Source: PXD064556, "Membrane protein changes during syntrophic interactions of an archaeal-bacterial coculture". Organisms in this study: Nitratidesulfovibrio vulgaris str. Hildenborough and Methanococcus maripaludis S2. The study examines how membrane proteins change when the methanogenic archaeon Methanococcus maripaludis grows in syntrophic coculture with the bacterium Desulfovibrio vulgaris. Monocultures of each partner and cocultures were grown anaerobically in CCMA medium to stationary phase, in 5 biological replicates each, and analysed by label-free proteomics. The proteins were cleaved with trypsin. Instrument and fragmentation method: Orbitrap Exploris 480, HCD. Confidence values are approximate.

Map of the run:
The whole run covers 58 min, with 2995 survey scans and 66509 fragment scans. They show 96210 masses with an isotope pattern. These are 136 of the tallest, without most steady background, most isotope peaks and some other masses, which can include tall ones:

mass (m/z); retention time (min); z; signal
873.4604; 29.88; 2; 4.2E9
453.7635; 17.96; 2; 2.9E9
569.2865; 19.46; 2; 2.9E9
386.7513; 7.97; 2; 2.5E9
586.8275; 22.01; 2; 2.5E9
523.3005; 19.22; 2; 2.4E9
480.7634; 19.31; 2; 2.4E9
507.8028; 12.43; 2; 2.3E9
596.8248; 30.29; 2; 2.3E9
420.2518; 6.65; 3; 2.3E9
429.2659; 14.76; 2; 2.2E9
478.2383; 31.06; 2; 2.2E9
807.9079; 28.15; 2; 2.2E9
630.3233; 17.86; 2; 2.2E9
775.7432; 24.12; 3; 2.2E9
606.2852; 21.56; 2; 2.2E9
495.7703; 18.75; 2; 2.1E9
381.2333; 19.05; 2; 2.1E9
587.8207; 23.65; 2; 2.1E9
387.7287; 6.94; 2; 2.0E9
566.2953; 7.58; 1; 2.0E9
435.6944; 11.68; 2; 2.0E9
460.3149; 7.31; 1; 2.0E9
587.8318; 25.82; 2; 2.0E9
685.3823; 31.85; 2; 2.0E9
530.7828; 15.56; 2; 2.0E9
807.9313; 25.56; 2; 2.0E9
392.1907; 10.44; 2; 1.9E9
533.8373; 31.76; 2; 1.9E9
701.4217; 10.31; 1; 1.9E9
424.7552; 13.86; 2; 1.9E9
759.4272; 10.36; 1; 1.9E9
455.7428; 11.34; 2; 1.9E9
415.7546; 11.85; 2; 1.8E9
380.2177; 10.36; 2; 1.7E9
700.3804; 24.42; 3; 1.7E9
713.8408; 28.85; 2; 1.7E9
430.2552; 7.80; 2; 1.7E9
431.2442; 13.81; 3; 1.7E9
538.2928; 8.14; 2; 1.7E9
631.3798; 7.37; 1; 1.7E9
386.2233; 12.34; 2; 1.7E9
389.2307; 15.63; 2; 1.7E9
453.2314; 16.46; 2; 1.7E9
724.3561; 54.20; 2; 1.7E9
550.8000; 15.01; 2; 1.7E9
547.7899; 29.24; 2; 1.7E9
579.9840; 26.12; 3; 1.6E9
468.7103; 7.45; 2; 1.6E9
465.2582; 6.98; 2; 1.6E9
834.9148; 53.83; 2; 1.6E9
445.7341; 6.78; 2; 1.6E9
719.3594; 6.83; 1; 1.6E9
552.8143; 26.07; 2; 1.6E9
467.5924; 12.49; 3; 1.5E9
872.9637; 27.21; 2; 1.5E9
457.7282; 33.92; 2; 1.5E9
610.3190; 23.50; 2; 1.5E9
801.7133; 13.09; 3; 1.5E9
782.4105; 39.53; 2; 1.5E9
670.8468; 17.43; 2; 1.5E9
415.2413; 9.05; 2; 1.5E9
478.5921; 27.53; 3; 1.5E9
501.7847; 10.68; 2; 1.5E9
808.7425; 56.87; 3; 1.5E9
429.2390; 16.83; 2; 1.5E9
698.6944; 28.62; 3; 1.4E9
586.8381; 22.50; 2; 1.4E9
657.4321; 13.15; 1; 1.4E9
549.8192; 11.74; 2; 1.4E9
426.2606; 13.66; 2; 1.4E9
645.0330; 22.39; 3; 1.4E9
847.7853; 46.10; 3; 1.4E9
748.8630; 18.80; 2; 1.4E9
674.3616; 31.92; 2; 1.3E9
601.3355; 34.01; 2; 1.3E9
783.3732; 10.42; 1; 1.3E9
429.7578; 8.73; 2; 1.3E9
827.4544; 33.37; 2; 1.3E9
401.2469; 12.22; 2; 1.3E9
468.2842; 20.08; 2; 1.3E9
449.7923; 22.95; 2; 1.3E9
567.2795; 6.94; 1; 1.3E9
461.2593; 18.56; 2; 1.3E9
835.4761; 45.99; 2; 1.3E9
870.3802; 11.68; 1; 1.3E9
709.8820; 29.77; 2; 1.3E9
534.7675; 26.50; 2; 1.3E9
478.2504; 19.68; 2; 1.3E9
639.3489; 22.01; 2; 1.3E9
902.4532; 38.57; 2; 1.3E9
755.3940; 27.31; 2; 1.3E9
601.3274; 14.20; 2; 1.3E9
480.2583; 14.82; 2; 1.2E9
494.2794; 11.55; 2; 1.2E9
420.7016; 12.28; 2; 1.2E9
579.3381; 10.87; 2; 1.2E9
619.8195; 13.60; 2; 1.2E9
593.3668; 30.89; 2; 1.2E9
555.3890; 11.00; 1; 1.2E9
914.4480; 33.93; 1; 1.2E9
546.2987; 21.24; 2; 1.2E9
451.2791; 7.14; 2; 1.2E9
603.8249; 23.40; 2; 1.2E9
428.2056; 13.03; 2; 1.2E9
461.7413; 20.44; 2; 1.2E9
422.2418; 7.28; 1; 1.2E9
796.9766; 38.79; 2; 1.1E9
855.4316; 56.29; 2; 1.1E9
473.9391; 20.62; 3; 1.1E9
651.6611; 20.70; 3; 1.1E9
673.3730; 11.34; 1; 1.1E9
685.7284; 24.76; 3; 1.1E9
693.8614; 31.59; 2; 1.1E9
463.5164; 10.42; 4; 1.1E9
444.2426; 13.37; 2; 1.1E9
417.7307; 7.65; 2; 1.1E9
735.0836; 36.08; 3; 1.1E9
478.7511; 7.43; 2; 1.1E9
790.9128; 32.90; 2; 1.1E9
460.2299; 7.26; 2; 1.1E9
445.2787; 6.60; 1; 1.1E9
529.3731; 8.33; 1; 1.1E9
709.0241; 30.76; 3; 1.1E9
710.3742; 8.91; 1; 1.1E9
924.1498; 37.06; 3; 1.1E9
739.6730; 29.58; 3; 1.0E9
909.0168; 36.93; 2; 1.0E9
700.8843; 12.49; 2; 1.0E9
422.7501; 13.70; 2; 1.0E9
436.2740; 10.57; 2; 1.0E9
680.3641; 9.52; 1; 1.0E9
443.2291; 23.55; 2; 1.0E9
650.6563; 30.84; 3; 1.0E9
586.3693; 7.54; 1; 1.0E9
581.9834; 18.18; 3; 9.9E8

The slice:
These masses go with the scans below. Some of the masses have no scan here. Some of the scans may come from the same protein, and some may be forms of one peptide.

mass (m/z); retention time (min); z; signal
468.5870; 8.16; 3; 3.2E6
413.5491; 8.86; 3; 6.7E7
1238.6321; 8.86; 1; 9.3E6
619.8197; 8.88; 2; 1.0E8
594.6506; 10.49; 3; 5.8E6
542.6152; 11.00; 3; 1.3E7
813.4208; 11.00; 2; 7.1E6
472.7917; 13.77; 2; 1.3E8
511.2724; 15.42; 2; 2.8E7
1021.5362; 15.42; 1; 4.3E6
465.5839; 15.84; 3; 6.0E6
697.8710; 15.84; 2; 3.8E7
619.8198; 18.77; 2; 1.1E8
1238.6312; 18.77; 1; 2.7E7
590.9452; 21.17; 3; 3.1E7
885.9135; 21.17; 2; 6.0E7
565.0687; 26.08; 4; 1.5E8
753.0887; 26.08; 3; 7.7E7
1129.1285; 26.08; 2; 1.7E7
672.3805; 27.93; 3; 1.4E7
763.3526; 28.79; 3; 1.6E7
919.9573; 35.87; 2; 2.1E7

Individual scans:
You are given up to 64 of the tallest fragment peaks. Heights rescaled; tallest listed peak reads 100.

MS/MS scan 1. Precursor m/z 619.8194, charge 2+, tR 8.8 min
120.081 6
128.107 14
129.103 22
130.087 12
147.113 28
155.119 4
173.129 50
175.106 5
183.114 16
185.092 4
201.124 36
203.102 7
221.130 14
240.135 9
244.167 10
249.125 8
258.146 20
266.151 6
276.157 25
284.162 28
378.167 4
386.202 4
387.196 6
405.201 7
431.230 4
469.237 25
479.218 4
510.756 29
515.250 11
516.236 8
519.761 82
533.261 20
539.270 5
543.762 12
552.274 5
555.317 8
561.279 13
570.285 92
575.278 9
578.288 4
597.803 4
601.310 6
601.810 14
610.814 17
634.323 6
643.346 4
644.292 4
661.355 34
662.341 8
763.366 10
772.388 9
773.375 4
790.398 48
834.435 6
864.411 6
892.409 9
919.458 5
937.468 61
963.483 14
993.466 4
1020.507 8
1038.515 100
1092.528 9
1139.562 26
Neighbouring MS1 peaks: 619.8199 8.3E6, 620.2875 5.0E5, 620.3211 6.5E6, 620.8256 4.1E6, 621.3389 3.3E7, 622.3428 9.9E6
Ranking:
1) VTTFEKQEEK, 99%
Explained peaks: 147.113 (y1) | 276.157 (y2) | 405.201 (y3) | 533.261 (y4) | 661.355 (y5) | 790.398 (y6) | 937.468 (y7) | 469.237 (y7(2+)) | 1038.515 (y8) | 519.761 (y8(2+)) | 1139.562 (y9) | 570.285 (y9(2+)) | 201.124 (b2) | 578.288 (b5) | 834.435 (b7) | 963.483 (b8) | 1092.528 (b9) | 129.103 (y1-H2O) | 130.087 (y1-NH3) | 258.146 (y2-H2O) | 515.250 (y4-H2O) | 516.236 (y4-NH3) | 643.346 (y5-H2O) | 772.388 (y6-H2O) | 773.375 (y6-NH3) | 919.458 (y7-H2O) | 1020.507 (y8-H2O) | 510.756 (y8-H2O(2+)) | 561.279 (y9-H2O(2+)) | 183.114 (b2-H2O) | 284.162 (b3-H2O) | 431.230 (b4-H2O) | 173.129 (a2) | 610.814 (precursor-H2O(2+)) | 185.092 (internal-TT-H2O) | 203.102 (internal-TT) | 221.130 (internal-TF-CO) | 249.125 (internal-TF) | 378.167 (internal-TFE) | 479.218 (internal-TTFE) | 120.081 (imm(F))

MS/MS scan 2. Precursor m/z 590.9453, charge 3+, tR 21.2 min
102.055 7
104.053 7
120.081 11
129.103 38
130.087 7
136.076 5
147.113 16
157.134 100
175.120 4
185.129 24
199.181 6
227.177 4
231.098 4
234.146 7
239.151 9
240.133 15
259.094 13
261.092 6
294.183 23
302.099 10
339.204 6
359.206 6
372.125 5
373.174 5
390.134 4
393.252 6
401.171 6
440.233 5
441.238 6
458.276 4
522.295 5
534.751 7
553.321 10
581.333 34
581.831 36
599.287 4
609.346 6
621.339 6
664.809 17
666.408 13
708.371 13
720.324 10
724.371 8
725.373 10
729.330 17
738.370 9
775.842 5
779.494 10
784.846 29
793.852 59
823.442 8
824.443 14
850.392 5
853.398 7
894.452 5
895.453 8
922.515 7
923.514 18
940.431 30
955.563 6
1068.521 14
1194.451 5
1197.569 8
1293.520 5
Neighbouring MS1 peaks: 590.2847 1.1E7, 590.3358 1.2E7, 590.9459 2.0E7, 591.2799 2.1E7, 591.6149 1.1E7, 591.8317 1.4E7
Ranking:
1) AIEEMEKSDSEEVFK, 99%
Explained peaks: 147.113 (y1) | 294.183 (y2) | 393.252 (y3) | 522.295 (y4) | 738.370 (y6) | 853.398 (y7) | 940.431 (y8) | 1068.521 (y9) | 1197.569 (y10) | 599.287 (y10(2+)) | 664.809 (y11(2+)) | 729.330 (y12(2+)) | 793.852 (y13(2+)) | 850.392 (y14(2+)) | 185.129 (b2) | 129.103 (y1-H2O) | 130.087 (y1-NH3) | 720.324 (y12-H2O(2+)) | 784.846 (y13-H2O(2+)) | 157.134 (a2) | 231.098 (internal-EE-CO) | 259.094 (internal-EE) | 261.092 (internal-EM) | 372.125 (internal-EEM-H2O) | 390.134 (internal-EEM) | 102.055 (imm(E)) | 104.053 (imm(M)) | 120.081 (imm(F))
Probable second peptide in the scan: NGNWSYVSPR/2 at m/z 590.29, with 175.120 (y1) | 359.206 (y3) | 458.276 (y4) | 621.339 (y5) | 708.371 (y6) | 894.452 (y7)

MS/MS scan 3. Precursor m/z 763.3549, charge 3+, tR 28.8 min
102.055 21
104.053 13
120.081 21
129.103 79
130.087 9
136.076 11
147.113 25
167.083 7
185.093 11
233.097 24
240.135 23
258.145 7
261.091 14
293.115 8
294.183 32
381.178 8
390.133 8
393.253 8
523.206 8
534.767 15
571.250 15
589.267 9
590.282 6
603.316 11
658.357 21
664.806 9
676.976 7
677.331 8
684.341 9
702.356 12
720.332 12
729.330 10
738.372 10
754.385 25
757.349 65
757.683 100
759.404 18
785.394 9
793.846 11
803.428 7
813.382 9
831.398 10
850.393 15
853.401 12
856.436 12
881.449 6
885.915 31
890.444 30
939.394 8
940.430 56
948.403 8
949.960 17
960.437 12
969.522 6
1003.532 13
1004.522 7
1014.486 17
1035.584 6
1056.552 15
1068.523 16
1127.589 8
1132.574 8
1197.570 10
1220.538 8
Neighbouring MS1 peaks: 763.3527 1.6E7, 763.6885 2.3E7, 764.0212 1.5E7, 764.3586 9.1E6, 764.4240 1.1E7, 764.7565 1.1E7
Compared with scan 2, this peptide measures about 517.23 Da heavier. Recurring here: scan 2's y7, y8, y9, y10, y11(2+), y12(2+), y13(2+) and y14(2+). Moved by the same mass: scan 2's b2 to 702.356 (b6 here).
Ranking:
1) EMEKAIEEMEKSDSEEVFK, 99%
Explained peaks: 147.113 (y1) | 294.183 (y2) | 393.253 (y3) | 738.372 (y6) | 853.401 (y7) | 940.430 (y8) | 1068.523 (y9) | 534.767 (y9(2+)) | 1197.570 (y10) | 664.806 (y11(2+)) | 729.330 (y12(2+)) | 793.846 (y13(2+)) | 850.393 (y14(2+)) | 885.915 (y15(2+)) | 949.960 (y16(2+)) | 1014.486 (y17(2+)) | 261.091 (b2) | 390.133 (b3) | 589.267 (b5) | 702.356 (b6) | 831.398 (b7) | 960.437 (b8) | 1220.538 (b10) | 948.403 (b16(2+)) | 129.103 (y1-H2O) | 130.087 (y1-NH3) | 590.282 (y10-H2O(2+)) | 720.332 (y12-H2O(2+)) | 571.250 (b5-H2O) | 684.341 (b6-H2O) | 813.382 (b7-H2O) | 939.394 (b16-H2O(2+)) | 102.055 (a1) | 233.097 (a2) | 757.349 (precursor-H2O(3+)) | 757.683 (precursor-NH3(3+)) | 240.135 (internal-EK-H2O) | 258.145 (internal-EK) | 104.053 (imm(M)) | 120.081 (imm(F))

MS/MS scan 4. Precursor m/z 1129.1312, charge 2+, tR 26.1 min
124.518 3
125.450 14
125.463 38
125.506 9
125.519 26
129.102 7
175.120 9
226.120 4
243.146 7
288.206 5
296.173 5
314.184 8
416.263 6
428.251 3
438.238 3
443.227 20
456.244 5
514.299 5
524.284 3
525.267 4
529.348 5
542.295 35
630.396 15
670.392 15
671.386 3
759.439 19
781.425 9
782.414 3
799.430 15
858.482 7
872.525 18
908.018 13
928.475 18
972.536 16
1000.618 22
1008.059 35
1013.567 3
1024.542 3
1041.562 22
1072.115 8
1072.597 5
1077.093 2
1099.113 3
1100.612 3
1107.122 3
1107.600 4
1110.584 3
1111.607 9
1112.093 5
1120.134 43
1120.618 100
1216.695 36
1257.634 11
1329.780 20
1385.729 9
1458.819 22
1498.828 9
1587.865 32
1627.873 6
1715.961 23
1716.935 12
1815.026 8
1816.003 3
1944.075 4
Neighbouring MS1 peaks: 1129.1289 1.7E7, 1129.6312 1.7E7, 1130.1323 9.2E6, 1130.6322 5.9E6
Ranking:
1) NKAEVKEELSEKIETLQLR, 99%
Explained peaks: 175.120 (y1) | 288.206 (y2) | 416.263 (y3) | 529.348 (y4) | 630.396 (y5) | 759.439 (y6) | 872.525 (y7) | 1000.618 (y8) | 1216.695 (y10) | 1329.780 (y11) | 1458.819 (y12) | 1587.865 (y13) | 1715.961 (y14) | 858.482 (y14(2+)) | 1815.026 (y15) | 908.018 (y15(2+)) | 1944.075 (y16) | 972.536 (y16(2+)) | 1008.059 (y17(2+)) | 1072.115 (y18(2+)) | 243.146 (b2) | 314.184 (b3) | 443.227 (b4) | 542.295 (b5) | 670.392 (b6) | 799.430 (b7) | 928.475 (b8) | 1041.562 (b9) | 1257.634 (b11) | 1385.729 (b12) | 1498.828 (b13) | 1627.873 (b14) | 226.120 (b2-NH3) | 296.173 (b3-H2O) | 524.284 (b5-H2O) | 525.267 (b5-NH3) | 781.425 (b7-H2O) | 782.414 (b7-NH3) | 1024.542 (b9-NH3) | 1110.584 (b10-H2O) | 514.299 (a5) | 1013.567 (a9) | 1120.618 (precursor-NH3(2+)) | 428.251 (internal-KAEV)

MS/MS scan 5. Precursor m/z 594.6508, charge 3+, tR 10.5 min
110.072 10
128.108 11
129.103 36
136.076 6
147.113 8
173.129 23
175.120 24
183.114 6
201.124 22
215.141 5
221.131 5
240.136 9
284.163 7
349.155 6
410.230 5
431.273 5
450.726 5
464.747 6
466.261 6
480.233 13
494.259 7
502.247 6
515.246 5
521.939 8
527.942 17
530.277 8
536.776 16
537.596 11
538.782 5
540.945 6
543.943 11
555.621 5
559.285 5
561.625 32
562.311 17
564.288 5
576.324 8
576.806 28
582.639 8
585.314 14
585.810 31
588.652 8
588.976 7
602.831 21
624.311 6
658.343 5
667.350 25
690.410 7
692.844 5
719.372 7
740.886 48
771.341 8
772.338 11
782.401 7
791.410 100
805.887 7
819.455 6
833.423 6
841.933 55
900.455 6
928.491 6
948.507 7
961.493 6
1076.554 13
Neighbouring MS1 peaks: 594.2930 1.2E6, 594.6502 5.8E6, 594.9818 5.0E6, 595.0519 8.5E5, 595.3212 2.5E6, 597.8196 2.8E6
Relative to scan 1, the neutral mass is about 543.31 Da heavier. Shared peaks include that scan's b2. Shifted by that mass, divided by the ion's charge: that scan's y1 to 690.410 (y5 here), y2 to 819.455 (y6 here), y4 to 1076.554 (y8 here), y7(2+) to 740.886 (y11(2+) here), y8(2+) to 791.410 (y12(2+) here).
Ranking:
1) VTTFEKQEEKMQKR, 99%
Explained peaks: 175.120 (y1) | 431.273 (y3) | 562.311 (y4) | 690.410 (y5) | 819.455 (y6) | 410.230 (y6(2+)) | 1076.554 (y8) | 538.782 (y8(2+)) | 602.831 (y9(2+)) | 667.350 (y10(2+)) | 740.886 (y11(2+)) | 494.259 (y11(3+)) | 791.410 (y12(2+)) | 527.942 (y12(3+)) | 841.933 (y13(2+)) | 561.625 (y13(3+)) | 201.124 (b2) | 658.343 (y10-H2O(2+)) | 782.401 (y12-H2O(2+)) | 833.423 (y13-NH3(2+)) | 183.114 (b2-H2O) | 284.163 (b3-H2O) | 173.129 (a2) | 588.976 (precursor-NH3(3+)) | 515.246 (internal-EKQE)

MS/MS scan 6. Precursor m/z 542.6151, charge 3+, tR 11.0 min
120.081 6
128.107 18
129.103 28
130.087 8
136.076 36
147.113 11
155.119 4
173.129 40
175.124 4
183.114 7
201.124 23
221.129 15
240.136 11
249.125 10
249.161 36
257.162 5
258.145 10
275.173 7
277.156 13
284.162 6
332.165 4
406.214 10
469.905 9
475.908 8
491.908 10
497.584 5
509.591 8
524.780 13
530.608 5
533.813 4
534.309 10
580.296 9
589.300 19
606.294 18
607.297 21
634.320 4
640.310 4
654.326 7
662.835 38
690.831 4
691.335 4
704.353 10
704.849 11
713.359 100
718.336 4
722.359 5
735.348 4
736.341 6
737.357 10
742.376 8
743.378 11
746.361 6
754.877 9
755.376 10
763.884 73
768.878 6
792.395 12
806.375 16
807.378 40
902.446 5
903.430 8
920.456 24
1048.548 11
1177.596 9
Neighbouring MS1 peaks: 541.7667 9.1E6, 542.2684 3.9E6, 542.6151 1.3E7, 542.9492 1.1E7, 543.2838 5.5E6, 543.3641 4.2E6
Against scan 5, this peptide measures about 156.11 Da lighter. Shared peaks include that scan's b2. Moved by the same mass, divided by the ion's charge: scan 5's y3 to 275.173 (y2 here), y4 to 406.214 (y3 here), y5 to 534.309 (y4 here), y8 to 920.456 (y7 here), y9(2+) to 524.780 (y8(2+) here).
Ranking:
1) VTTFEKQEEKMQK, 99%
Explained peaks: 147.113 (y1) | 275.173 (y2) | 406.214 (y3) | 534.309 (y4) | 792.395 (y6) | 920.456 (y7) | 1048.548 (y8) | 524.780 (y8(2+)) | 1177.596 (y9) | 589.300 (y9(2+)) | 662.835 (y10(2+)) | 713.359 (y11(2+)) | 475.908 (y11(3+)) | 763.884 (y12(2+)) | 509.591 (y12(3+)) | 201.124 (b2) | 129.103 (y1-H2O) | 130.087 (y1-NH3) | 257.162 (y2-H2O) | 258.145 (y2-NH3) | 902.446 (y7-H2O) | 903.430 (y7-NH3) | 580.296 (y9-H2O(2+)) | 654.326 (y10-NH3(2+)) | 704.353 (y11-H2O(2+)) | 704.849 (y11-NH3(2+)) | 754.877 (y12-H2O(2+)) | 755.376 (y12-NH3(2+)) | 183.114 (b2-H2O) | 284.162 (b3-H2O) | 173.129 (a2) | 221.129 (internal-TF-CO) | 249.125 (internal-TF) | 120.081 (imm(F))

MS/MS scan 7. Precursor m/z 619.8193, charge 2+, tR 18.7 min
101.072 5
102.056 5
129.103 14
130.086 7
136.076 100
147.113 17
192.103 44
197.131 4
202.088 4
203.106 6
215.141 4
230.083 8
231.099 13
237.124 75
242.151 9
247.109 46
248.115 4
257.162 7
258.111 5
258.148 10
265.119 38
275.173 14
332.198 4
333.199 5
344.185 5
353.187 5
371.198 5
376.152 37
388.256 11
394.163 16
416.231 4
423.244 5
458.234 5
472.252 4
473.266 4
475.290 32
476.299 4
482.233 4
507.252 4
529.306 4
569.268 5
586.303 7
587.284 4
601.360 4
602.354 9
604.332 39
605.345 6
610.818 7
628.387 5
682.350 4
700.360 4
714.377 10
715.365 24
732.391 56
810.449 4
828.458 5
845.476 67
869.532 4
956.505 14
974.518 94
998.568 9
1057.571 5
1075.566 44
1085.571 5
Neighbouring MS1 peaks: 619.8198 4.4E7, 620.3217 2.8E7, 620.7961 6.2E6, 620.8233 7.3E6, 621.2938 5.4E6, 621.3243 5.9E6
Ranking:
1) YTELQESLQK, 99%
Explained peaks: 147.113 (y1) | 275.173 (y2) | 388.256 (y3) | 475.290 (y4) | 604.332 (y5) | 732.391 (y6) | 845.476 (y7) | 423.244 (y7(2+)) | 974.518 (y8) | 1075.566 (y9) | 265.119 (b2) | 394.163 (b3) | 507.252 (b4) | 129.103 (y1-H2O) | 130.086 (y1-NH3) | 257.162 (y2-H2O) | 258.148 (y2-NH3) | 714.377 (y6-H2O) | 715.365 (y6-NH3) | 956.505 (y8-H2O) | 247.109 (b2-H2O) | 376.152 (b3-H2O) | 237.124 (a2) | 610.818 (precursor-H2O(2+)) | 231.099 (internal-TE) | 242.151 (internal-LQ) | 258.111 (internal-QE) | 344.185 (internal-TEL) | 101.072 (imm(Q)) | 102.056 (imm(E)) | 136.076 (imm(Y))

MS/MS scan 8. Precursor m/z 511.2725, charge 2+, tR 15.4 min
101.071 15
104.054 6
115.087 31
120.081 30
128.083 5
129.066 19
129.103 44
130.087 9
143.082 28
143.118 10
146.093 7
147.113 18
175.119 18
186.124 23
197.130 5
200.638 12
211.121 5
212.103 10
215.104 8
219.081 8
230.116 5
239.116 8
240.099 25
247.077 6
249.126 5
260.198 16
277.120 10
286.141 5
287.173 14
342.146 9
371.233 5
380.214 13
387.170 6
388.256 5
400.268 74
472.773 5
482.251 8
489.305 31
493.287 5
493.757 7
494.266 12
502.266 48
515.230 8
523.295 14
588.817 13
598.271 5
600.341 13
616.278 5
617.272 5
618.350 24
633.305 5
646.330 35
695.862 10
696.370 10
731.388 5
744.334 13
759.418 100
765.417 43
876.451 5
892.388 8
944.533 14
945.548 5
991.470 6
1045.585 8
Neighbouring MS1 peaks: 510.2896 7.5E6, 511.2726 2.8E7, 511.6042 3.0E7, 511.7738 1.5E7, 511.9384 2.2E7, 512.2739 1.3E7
Ranking:
1) QQFETQLK, 99%
Explained peaks: 147.113 (y1) | 260.198 (y2) | 388.256 (y3) | 489.305 (y4) | 618.350 (y5) | 765.417 (y6) | 129.103 (y1-H2O) | 130.087 (y1-NH3) | 371.233 (y3-NH3) | 600.341 (y5-H2O) | 876.451 (y7-NH3) | 239.116 (b2-H2O) | 240.099 (b2-NH3) | 387.170 (b3-NH3) | 515.230 (b4-H2O) | 616.278 (b5-H2O) | 744.334 (b6-H2O) | 101.071 (a1) | 502.266 (precursor-H2O(2+)) | 120.081 (imm(F))
Probable second peptide in the scan: AAVDMTGKPFDPKR/3 at m/z 511.60, with 143.082 (b2) | 175.119 (y1) | 400.268 (y3) | 759.418 (y6) | 944.533 (y8) | 1045.585 (y9)

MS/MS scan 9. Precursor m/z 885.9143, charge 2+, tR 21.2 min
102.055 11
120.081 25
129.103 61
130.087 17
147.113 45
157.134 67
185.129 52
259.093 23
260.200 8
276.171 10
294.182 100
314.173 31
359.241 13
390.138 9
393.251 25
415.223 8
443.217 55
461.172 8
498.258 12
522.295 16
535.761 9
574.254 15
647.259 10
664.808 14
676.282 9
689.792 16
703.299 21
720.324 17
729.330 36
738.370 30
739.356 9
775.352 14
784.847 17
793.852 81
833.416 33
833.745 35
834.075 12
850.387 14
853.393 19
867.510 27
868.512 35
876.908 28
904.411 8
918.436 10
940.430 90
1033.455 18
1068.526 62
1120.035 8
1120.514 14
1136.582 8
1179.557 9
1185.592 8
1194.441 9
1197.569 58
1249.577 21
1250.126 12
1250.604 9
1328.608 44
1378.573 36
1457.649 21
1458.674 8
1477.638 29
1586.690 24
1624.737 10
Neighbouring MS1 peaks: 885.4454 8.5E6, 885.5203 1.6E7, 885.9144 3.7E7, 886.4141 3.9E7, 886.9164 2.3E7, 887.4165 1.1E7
The same neutral mass as scan 2, at another charge and at about the same time. Shared peaks include that scan's y7, y8, y9, y10, y11(2+), y12(2+), y13(2+) and y14(2+).
Ranking:
1) AIEEMEKSDSEEVFK, 99%
Explained peaks: 147.113 (y1) | 294.182 (y2) | 393.251 (y3) | 522.295 (y4) | 738.370 (y6) | 853.393 (y7) | 940.430 (y8) | 1068.526 (y9) | 1197.569 (y10) | 1328.608 (y11) | 664.808 (y11(2+)) | 1457.649 (y12) | 729.330 (y12(2+)) | 1586.690 (y13) | 793.852 (y13(2+)) | 850.387 (y14(2+)) | 185.129 (b2) | 314.173 (b3) | 443.217 (b4) | 574.254 (b5) | 703.299 (b6) | 1033.455 (b9) | 1378.573 (b12) | 689.792 (b12(2+)) | 1477.638 (b13) | 129.103 (y1-H2O) | 130.087 (y1-NH3) | 276.171 (y2-H2O) | 1179.557 (y10-H2O) | 720.324 (y12-H2O(2+)) | 784.847 (y13-H2O(2+)) | 157.134 (a2) | 415.223 (a4) | 876.908 (precursor-H2O(2+)) | 259.093 (internal-EE) | 102.055 (imm(E)) | 120.081 (imm(F))

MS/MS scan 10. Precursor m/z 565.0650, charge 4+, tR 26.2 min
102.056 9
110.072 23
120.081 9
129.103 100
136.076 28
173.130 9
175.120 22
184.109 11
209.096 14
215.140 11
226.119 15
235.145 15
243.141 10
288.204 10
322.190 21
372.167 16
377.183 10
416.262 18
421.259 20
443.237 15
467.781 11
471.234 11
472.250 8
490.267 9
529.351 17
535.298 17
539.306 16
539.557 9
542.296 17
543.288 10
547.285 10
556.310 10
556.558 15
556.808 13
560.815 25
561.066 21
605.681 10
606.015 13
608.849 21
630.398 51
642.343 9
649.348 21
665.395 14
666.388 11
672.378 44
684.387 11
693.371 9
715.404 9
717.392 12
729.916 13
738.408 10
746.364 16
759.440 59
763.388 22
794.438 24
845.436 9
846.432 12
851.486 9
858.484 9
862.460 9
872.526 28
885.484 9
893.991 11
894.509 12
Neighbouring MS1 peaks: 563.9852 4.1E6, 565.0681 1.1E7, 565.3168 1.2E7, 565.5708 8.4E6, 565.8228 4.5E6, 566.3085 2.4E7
Same neutral mass as scan 4, in a different charge state and at about the same time. Recurring here: that scan's y1, y2, y3, y4, y5, y6, y7 and y14(2+).
Ranking:
1) NKAEVKEELSEKIETLQLR, 90%
Explained peaks: 175.120 (y1) | 288.204 (y2) | 416.262 (y3) | 529.351 (y4) | 630.398 (y5) | 759.440 (y6) | 872.526 (y7) | 608.849 (y10(2+)) | 665.395 (y11(2+)) | 729.916 (y12(2+)) | 794.438 (y13(2+)) | 858.484 (y14(2+)) | 605.681 (y15(3+)) | 672.378 (y17(3+)) | 542.296 (b5) | 693.371 (b12(2+)) | 543.288 (b14(3+)) | 226.119 (b2-NH3) | 560.815 (precursor-NH3(4+)) | 215.140 (internal-TL) | 102.056 (imm(E)) | 561.066 (precursor-NH3(4+)+i) | 606.015 (y15(3+)+i)

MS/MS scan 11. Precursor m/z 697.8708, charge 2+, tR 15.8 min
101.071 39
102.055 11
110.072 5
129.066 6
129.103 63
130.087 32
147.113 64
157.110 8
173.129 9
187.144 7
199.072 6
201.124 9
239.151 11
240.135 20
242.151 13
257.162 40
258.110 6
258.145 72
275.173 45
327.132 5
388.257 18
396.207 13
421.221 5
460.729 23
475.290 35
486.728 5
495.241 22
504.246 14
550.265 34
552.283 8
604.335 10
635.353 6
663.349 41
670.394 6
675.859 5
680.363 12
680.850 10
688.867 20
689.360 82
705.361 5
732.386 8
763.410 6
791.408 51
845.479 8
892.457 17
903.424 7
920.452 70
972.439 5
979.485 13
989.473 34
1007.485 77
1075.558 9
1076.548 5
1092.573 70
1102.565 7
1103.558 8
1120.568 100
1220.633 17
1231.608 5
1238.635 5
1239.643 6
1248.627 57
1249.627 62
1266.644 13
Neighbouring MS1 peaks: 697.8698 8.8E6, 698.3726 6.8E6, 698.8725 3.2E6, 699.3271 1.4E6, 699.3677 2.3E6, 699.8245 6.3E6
Against scan 7, the neutral mass is about 156.10 Da heavier. Recurring here: scan 7's y1, y2, y3, y4, y5, y6, y7 and y9. Moved by the same mass: scan 7's b2 to 421.221 (b3 here), b3 to 550.265 (b4 here), b4 to 663.349 (b5 here).
Ranking:
1) RYTELQESLQK, 99%
Explained peaks: 147.113 (y1) | 275.173 (y2) | 388.257 (y3) | 475.290 (y4) | 604.335 (y5) | 732.386 (y6) | 845.479 (y7) | 1075.558 (y9) | 1238.635 (y10) | 421.221 (b3) | 550.265 (b4) | 663.349 (b5) | 791.408 (b6) | 396.207 (b6(2+)) | 920.452 (b7) | 460.729 (b7(2+)) | 1007.485 (b8) | 504.246 (b8(2+)) | 1120.568 (b9) | 1248.627 (b10) | 129.103 (y1-H2O) | 130.087 (y1-NH3) | 257.162 (y2-H2O) | 258.145 (y2-NH3) | 903.424 (b7-NH3) | 989.473 (b8-H2O) | 495.241 (b8-H2O(2+)) | 1102.565 (b9-H2O) | 1231.608 (b10-NH3) | 635.353 (a5) | 763.410 (a6) | 892.457 (a7) | 979.485 (a8) | 1092.573 (a9) | 1220.633 (a10) | 688.867 (precursor-H2O(2+)) | 689.360 (precursor-NH3(2+)) | 173.129 (internal-SL-CO) | 201.124 (internal-SL) | 242.151 (internal-LQ) | 258.110 (internal-QE) | 101.071 (imm(Q)) | 102.055 (imm(E)) | 1103.558 (b9-H2O+i) | 1239.643 (y10+i) | 1249.627 (b10+i)

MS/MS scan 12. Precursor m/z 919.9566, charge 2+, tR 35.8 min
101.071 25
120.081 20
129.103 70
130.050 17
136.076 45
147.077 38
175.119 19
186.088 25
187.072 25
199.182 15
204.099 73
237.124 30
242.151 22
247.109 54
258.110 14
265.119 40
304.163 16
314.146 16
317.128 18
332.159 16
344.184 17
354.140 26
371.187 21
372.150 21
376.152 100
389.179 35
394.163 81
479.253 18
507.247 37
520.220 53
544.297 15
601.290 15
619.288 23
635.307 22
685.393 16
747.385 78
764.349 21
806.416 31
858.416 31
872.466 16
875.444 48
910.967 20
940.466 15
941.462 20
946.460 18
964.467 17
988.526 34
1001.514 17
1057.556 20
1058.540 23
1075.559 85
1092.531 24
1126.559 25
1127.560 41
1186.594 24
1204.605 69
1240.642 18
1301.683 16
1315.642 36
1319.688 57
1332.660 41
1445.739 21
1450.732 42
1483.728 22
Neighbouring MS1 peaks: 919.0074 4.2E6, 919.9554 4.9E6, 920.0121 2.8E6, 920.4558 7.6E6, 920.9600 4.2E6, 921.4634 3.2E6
Relative to scan 7, the neutral mass is about 600.27 Da heavier. The peaks in common include that scan's b2, b3 and b4. Moved by the same mass: scan 7's y1 to 747.385 (y7 here), y2 to 875.444 (y8 here), y3 to 988.526 (y9 here), y4 to 1075.559 (y10 here), y5 to 1204.605 (y11 here).
Ranking:
1) YTELQESLQKVMGQGQ, 99%
Explained peaks: 147.077 (y1) | 204.099 (y2) | 332.159 (y3) | 389.179 (y4) | 520.220 (y5) | 619.288 (y6) | 747.385 (y7) | 875.444 (y8) | 988.526 (y9) | 1075.559 (y10) | 1204.605 (y11) | 1332.660 (y12) | 1445.739 (y13) | 265.119 (b2) | 394.163 (b3) | 507.247 (b4) | 635.307 (b5) | 764.349 (b6) | 964.467 (b8) | 1092.531 (b9) | 1319.688 (b11) | 1450.732 (b12) | 130.050 (y1-NH3) | 186.088 (y2-H2O) | 187.072 (y2-NH3) | 314.146 (y3-H2O) | 372.150 (y4-NH3) | 858.416 (y8-NH3) | 1057.556 (y10-H2O) | 1058.540 (y10-NH3) | 1186.594 (y11-H2O) | 1315.642 (y12-NH3) | 247.109 (b2-H2O) | 376.152 (b3-H2O) | 946.460 (b8-H2O) | 1301.683 (b11-H2O) | 237.124 (a2) | 479.253 (a4) | 242.151 (internal-LQ) | 258.110 (internal-QE) | 317.128 (internal-MGQ) | 344.184 (internal-TEL) | 101.071 (imm(Q)) | 136.076 (imm(Y))

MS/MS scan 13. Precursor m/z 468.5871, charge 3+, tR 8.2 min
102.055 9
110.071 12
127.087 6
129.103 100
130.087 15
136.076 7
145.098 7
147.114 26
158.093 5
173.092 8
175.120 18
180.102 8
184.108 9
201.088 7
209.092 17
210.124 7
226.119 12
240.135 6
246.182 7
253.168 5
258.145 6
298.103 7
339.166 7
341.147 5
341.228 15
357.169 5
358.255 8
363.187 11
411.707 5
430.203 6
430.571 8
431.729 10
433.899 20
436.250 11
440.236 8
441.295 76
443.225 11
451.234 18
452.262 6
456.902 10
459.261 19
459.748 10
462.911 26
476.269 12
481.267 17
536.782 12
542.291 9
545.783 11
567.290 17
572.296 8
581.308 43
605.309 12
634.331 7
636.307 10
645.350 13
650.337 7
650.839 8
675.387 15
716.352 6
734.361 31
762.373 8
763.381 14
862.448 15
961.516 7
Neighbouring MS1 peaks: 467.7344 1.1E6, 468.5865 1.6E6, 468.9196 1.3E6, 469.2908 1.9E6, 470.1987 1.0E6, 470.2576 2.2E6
Against scan 4, the neutral mass is about 853.51 Da lighter. Shared peaks include that scan's b4 and b5. Moved by the same mass: scan 4's y8 to 147.114 (y1 here), y10 to 363.187 (y3 here), y11 to 476.269 (y4 here), y12 to 605.309 (y5 here), y13 to 734.361 (y6 here).
Ranking:
1) NKAEVKEELSEK, 99%
Explained peaks: 147.114 (y1) | 363.187 (y3) | 476.269 (y4) | 605.309 (y5) | 734.361 (y6) | 862.448 (y7) | 431.729 (y7(2+)) | 961.516 (y8) | 481.267 (y8(2+)) | 545.783 (y9(2+)) | 581.308 (y10(2+)) | 645.350 (y11(2+)) | 430.571 (y11(3+)) | 443.225 (b4) | 542.291 (b5) | 129.103 (y1-H2O) | 130.087 (y1-NH3) | 258.145 (y2-H2O) | 173.092 (y3-H2O(2+)) | 716.352 (y6-H2O) | 536.782 (y9-H2O(2+)) | 572.296 (y10-H2O(2+)) | 226.119 (b2-NH3) | 462.911 (precursor-NH3(3+)) | 102.055 (imm(E))

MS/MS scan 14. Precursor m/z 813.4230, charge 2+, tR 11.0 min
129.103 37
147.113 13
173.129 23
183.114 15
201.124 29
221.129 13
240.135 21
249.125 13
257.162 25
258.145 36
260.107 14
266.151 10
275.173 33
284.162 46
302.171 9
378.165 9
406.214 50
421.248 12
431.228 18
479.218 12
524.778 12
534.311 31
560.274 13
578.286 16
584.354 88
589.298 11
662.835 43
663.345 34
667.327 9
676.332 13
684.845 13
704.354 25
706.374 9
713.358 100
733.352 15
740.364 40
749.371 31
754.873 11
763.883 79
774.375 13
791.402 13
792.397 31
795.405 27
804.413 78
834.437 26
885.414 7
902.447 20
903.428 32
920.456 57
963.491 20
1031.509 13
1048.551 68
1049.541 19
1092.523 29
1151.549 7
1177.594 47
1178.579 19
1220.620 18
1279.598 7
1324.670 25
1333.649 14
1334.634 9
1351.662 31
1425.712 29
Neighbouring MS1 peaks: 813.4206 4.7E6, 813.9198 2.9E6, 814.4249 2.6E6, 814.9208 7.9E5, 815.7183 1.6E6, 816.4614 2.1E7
Same neutral mass as scan 6, at another charge and at about the same time. Recurring here: scan 6's y7, y8, y8(2+), y9, y9(2+), y10(2+), y11(2+) and y12(2+).
Ranking:
1) VTTFEKQEEKMQK, 99%
Explained peaks: 147.113 (y1) | 275.173 (y2) | 406.214 (y3) | 534.311 (y4) | 663.345 (y5) | 792.397 (y6) | 920.456 (y7) | 1048.551 (y8) | 524.778 (y8(2+)) | 1177.594 (y9) | 589.298 (y9(2+)) | 1324.670 (y10) | 662.835 (y10(2+)) | 1425.712 (y11) | 713.358 (y11(2+)) | 763.883 (y12(2+)) | 201.124 (b2) | 302.171 (b3) | 578.286 (b5) | 706.374 (b6) | 834.437 (b7) | 963.491 (b8) | 1092.523 (b9) | 1220.620 (b10) | 1351.662 (b11) | 676.332 (b11(2+)) | 740.364 (b12(2+)) | 129.103 (y1-H2O) | 257.162 (y2-H2O) | 258.145 (y2-NH3) | 902.447 (y7-H2O) | 903.428 (y7-NH3) | 704.354 (y11-H2O(2+)) | 754.873 (y12-H2O(2+)) | 183.114 (b2-H2O) | 284.162 (b3-H2O) | 431.228 (b4-H2O) | 560.274 (b5-H2O) | 1333.649 (b11-H2O) | 1334.634 (b11-NH3) | 667.327 (b11-H2O(2+)) | 173.129 (a2) | 804.413 (precursor-H2O(2+)) | 221.129 (internal-TF-CO) | 249.125 (internal-TF) | 260.107 (internal-MQ) | 378.165 (internal-TFE) | 479.218 (internal-TTFE)

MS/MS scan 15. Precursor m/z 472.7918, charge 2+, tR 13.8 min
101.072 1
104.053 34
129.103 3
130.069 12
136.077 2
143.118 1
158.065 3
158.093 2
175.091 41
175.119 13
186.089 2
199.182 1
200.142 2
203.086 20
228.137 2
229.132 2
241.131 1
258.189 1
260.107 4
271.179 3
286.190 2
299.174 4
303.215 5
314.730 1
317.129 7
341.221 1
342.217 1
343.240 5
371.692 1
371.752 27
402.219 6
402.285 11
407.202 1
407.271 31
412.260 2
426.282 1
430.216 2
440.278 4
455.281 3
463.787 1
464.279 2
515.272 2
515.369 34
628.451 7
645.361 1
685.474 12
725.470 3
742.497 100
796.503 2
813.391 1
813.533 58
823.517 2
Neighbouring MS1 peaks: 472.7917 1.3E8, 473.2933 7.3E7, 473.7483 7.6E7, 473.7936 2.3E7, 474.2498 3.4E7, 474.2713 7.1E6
Ranking:
1) MAGGILVKR, 99%
Explained peaks: 175.119 (y1) | 303.215 (y2) | 402.285 (y3) | 515.369 (y4) | 258.189 (y4(2+)) | 628.451 (y5) | 314.730 (y5(2+)) | 685.474 (y6) | 343.240 (y6(2+)) | 742.497 (y7) | 371.752 (y7(2+)) | 813.533 (y8) | 407.271 (y8(2+)) | 203.086 (b2) | 260.107 (b3) | 317.129 (b4) | 430.216 (b5) | 158.093 (y1-NH3) | 286.190 (y2-NH3) | 725.470 (y7-NH3) | 796.503 (y8-NH3) | 175.091 (a2) | 402.219 (a5) | 463.787 (precursor-H2O(2+)) | 464.279 (precursor-NH3(2+)) | 186.089 (internal-AGG) | 228.137 (internal-GGI) | 299.174 (internal-AGGI) | 341.221 (internal-GGIL) | 104.053 (imm(M))

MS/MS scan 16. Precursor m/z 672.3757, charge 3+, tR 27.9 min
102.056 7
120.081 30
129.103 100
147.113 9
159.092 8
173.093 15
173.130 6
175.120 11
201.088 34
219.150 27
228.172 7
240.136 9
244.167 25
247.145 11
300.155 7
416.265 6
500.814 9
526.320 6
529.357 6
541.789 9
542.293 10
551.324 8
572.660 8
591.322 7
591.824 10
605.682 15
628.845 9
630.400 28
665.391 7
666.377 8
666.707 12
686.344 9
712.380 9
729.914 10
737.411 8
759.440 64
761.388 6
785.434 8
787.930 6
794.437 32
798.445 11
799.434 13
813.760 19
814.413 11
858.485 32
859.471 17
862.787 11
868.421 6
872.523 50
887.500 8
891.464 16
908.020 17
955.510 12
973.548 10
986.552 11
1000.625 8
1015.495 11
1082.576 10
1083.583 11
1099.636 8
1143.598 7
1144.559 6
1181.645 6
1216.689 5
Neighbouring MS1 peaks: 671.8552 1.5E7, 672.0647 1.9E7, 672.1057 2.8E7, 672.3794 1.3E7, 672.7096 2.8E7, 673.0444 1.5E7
Relative to scan 10, this peptide measures about 242.13 Da lighter. The peaks in common include that scan's y5, y6, y7, y11(2+), y12(2+), y13(2+), y14(2+) and y15(3+).
Ranking:
1) AEVKEELSEKIETLQLR, 99%
Explained peaks: 175.120 (y1) | 416.265 (y3) | 529.357 (y4) | 630.400 (y5) | 759.440 (y6) | 872.523 (y7) | 1000.625 (y8) | 500.814 (y8(2+)) | 1216.689 (y10) | 665.391 (y11(2+)) | 729.914 (y12(2+)) | 794.437 (y13(2+)) | 858.485 (y14(2+)) | 572.660 (y14(3+)) | 908.020 (y15(2+)) | 605.682 (y15(3+)) | 201.088 (b2) | 300.155 (b3) | 686.344 (b6) | 799.434 (b7) | 1015.495 (b9) | 1143.598 (b10) | 628.845 (b11(2+)) | 785.434 (y13-H2O(2+)) | 173.093 (a2) | 666.377 (precursor-H2O(3+)) | 666.707 (precursor-NH3(3+)) | 228.172 (internal-VK) | 102.056 (imm(E))

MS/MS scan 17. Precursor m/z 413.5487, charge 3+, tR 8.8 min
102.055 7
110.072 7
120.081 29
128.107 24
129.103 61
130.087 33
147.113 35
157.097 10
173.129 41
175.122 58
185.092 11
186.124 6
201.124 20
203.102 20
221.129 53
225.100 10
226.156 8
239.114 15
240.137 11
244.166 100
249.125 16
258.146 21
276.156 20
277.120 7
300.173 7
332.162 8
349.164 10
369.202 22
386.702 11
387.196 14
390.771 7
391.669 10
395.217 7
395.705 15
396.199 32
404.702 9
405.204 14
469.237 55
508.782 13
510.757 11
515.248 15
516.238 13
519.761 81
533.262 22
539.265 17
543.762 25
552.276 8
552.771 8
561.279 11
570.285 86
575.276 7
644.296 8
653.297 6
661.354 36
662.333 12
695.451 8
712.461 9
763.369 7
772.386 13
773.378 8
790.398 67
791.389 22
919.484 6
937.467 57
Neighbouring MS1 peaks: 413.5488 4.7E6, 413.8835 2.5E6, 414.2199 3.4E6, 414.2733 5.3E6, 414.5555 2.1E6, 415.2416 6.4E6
Same neutral mass as scan 1, in a different charge state and at about the same time. Recurring here: that scan's y3, y4, y5, y6, y7, y7(2+), y8(2+) and y9(2+).
Ranking:
1) VTTFEKQEEK, 99%
Explained peaks: 147.113 (y1) | 276.156 (y2) | 405.204 (y3) | 203.102 (y3(2+)) | 533.262 (y4) | 661.354 (y5) | 790.398 (y6) | 395.705 (y6(2+)) | 937.467 (y7) | 469.237 (y7(2+)) | 519.761 (y8(2+)) | 570.285 (y9(2+)) | 201.124 (b2) | 129.103 (y1-H2O) | 130.087 (y1-NH3) | 258.146 (y2-H2O) | 515.248 (y4-H2O) | 516.238 (y4-NH3) | 772.386 (y6-H2O) | 773.378 (y6-NH3) | 386.702 (y6-H2O(2+)) | 510.757 (y8-H2O(2+)) | 561.279 (y9-H2O(2+)) | 173.129 (a2) | 221.129 (internal-TF-CO) | 249.125 (internal-TF) | 277.120 (internal-FE) | 102.055 (imm(E)) | 120.081 (imm(F))

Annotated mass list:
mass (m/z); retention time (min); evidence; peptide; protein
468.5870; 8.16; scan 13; NKAEVKEELSEK; pfdB
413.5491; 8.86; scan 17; VTTFEKQEEK; pfdB
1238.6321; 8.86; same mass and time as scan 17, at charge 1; VTTFEKQEEK; pfdB
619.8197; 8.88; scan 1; VTTFEKQEEK; pfdB
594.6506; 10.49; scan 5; VTTFEKQEEKMQKR; pfdB
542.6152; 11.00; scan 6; VTTFEKQEEKMQK; pfdB
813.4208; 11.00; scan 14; VTTFEKQEEKMQK; pfdB
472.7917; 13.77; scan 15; MAGGILVKR; pfdB
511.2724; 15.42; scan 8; QQFETQLK; pfdB
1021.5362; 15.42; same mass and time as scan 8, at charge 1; QQFETQLK; pfdB
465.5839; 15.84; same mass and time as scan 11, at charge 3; RYTELQESLQK; pfdB
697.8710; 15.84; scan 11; RYTELQESLQK; pfdB
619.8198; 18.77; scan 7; YTELQESLQK; pfdB
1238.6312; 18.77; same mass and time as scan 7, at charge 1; YTELQESLQK; pfdB
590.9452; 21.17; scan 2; AIEEMEKSDSEEVFK; pfdB
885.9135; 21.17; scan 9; AIEEMEKSDSEEVFK; pfdB
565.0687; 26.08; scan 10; NKAEVKEELSEKIETLQLR; pfdB
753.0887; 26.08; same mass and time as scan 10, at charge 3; NKAEVKEELSEKIETLQLR; pfdB
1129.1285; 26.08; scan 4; NKAEVKEELSEKIETLQLR; pfdB
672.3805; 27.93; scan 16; AEVKEELSEKIETLQLR; pfdB
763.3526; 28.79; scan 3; EMEKAIEEMEKSDSEEVFK; pfdB
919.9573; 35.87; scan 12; YTELQESLQKVMGQGQ; pfdB

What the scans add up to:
- Scans 1, 2, 3, 4, 5, 6, 7, 8, 9, 10, 11, 12, 13, 14, 15, 16 and 17: 13 peptides of Prefoldin subunit beta (pfdB, Q6M0M5, Methanococcus maripaludis). These scans cover residues 29-113 of its 113 residues.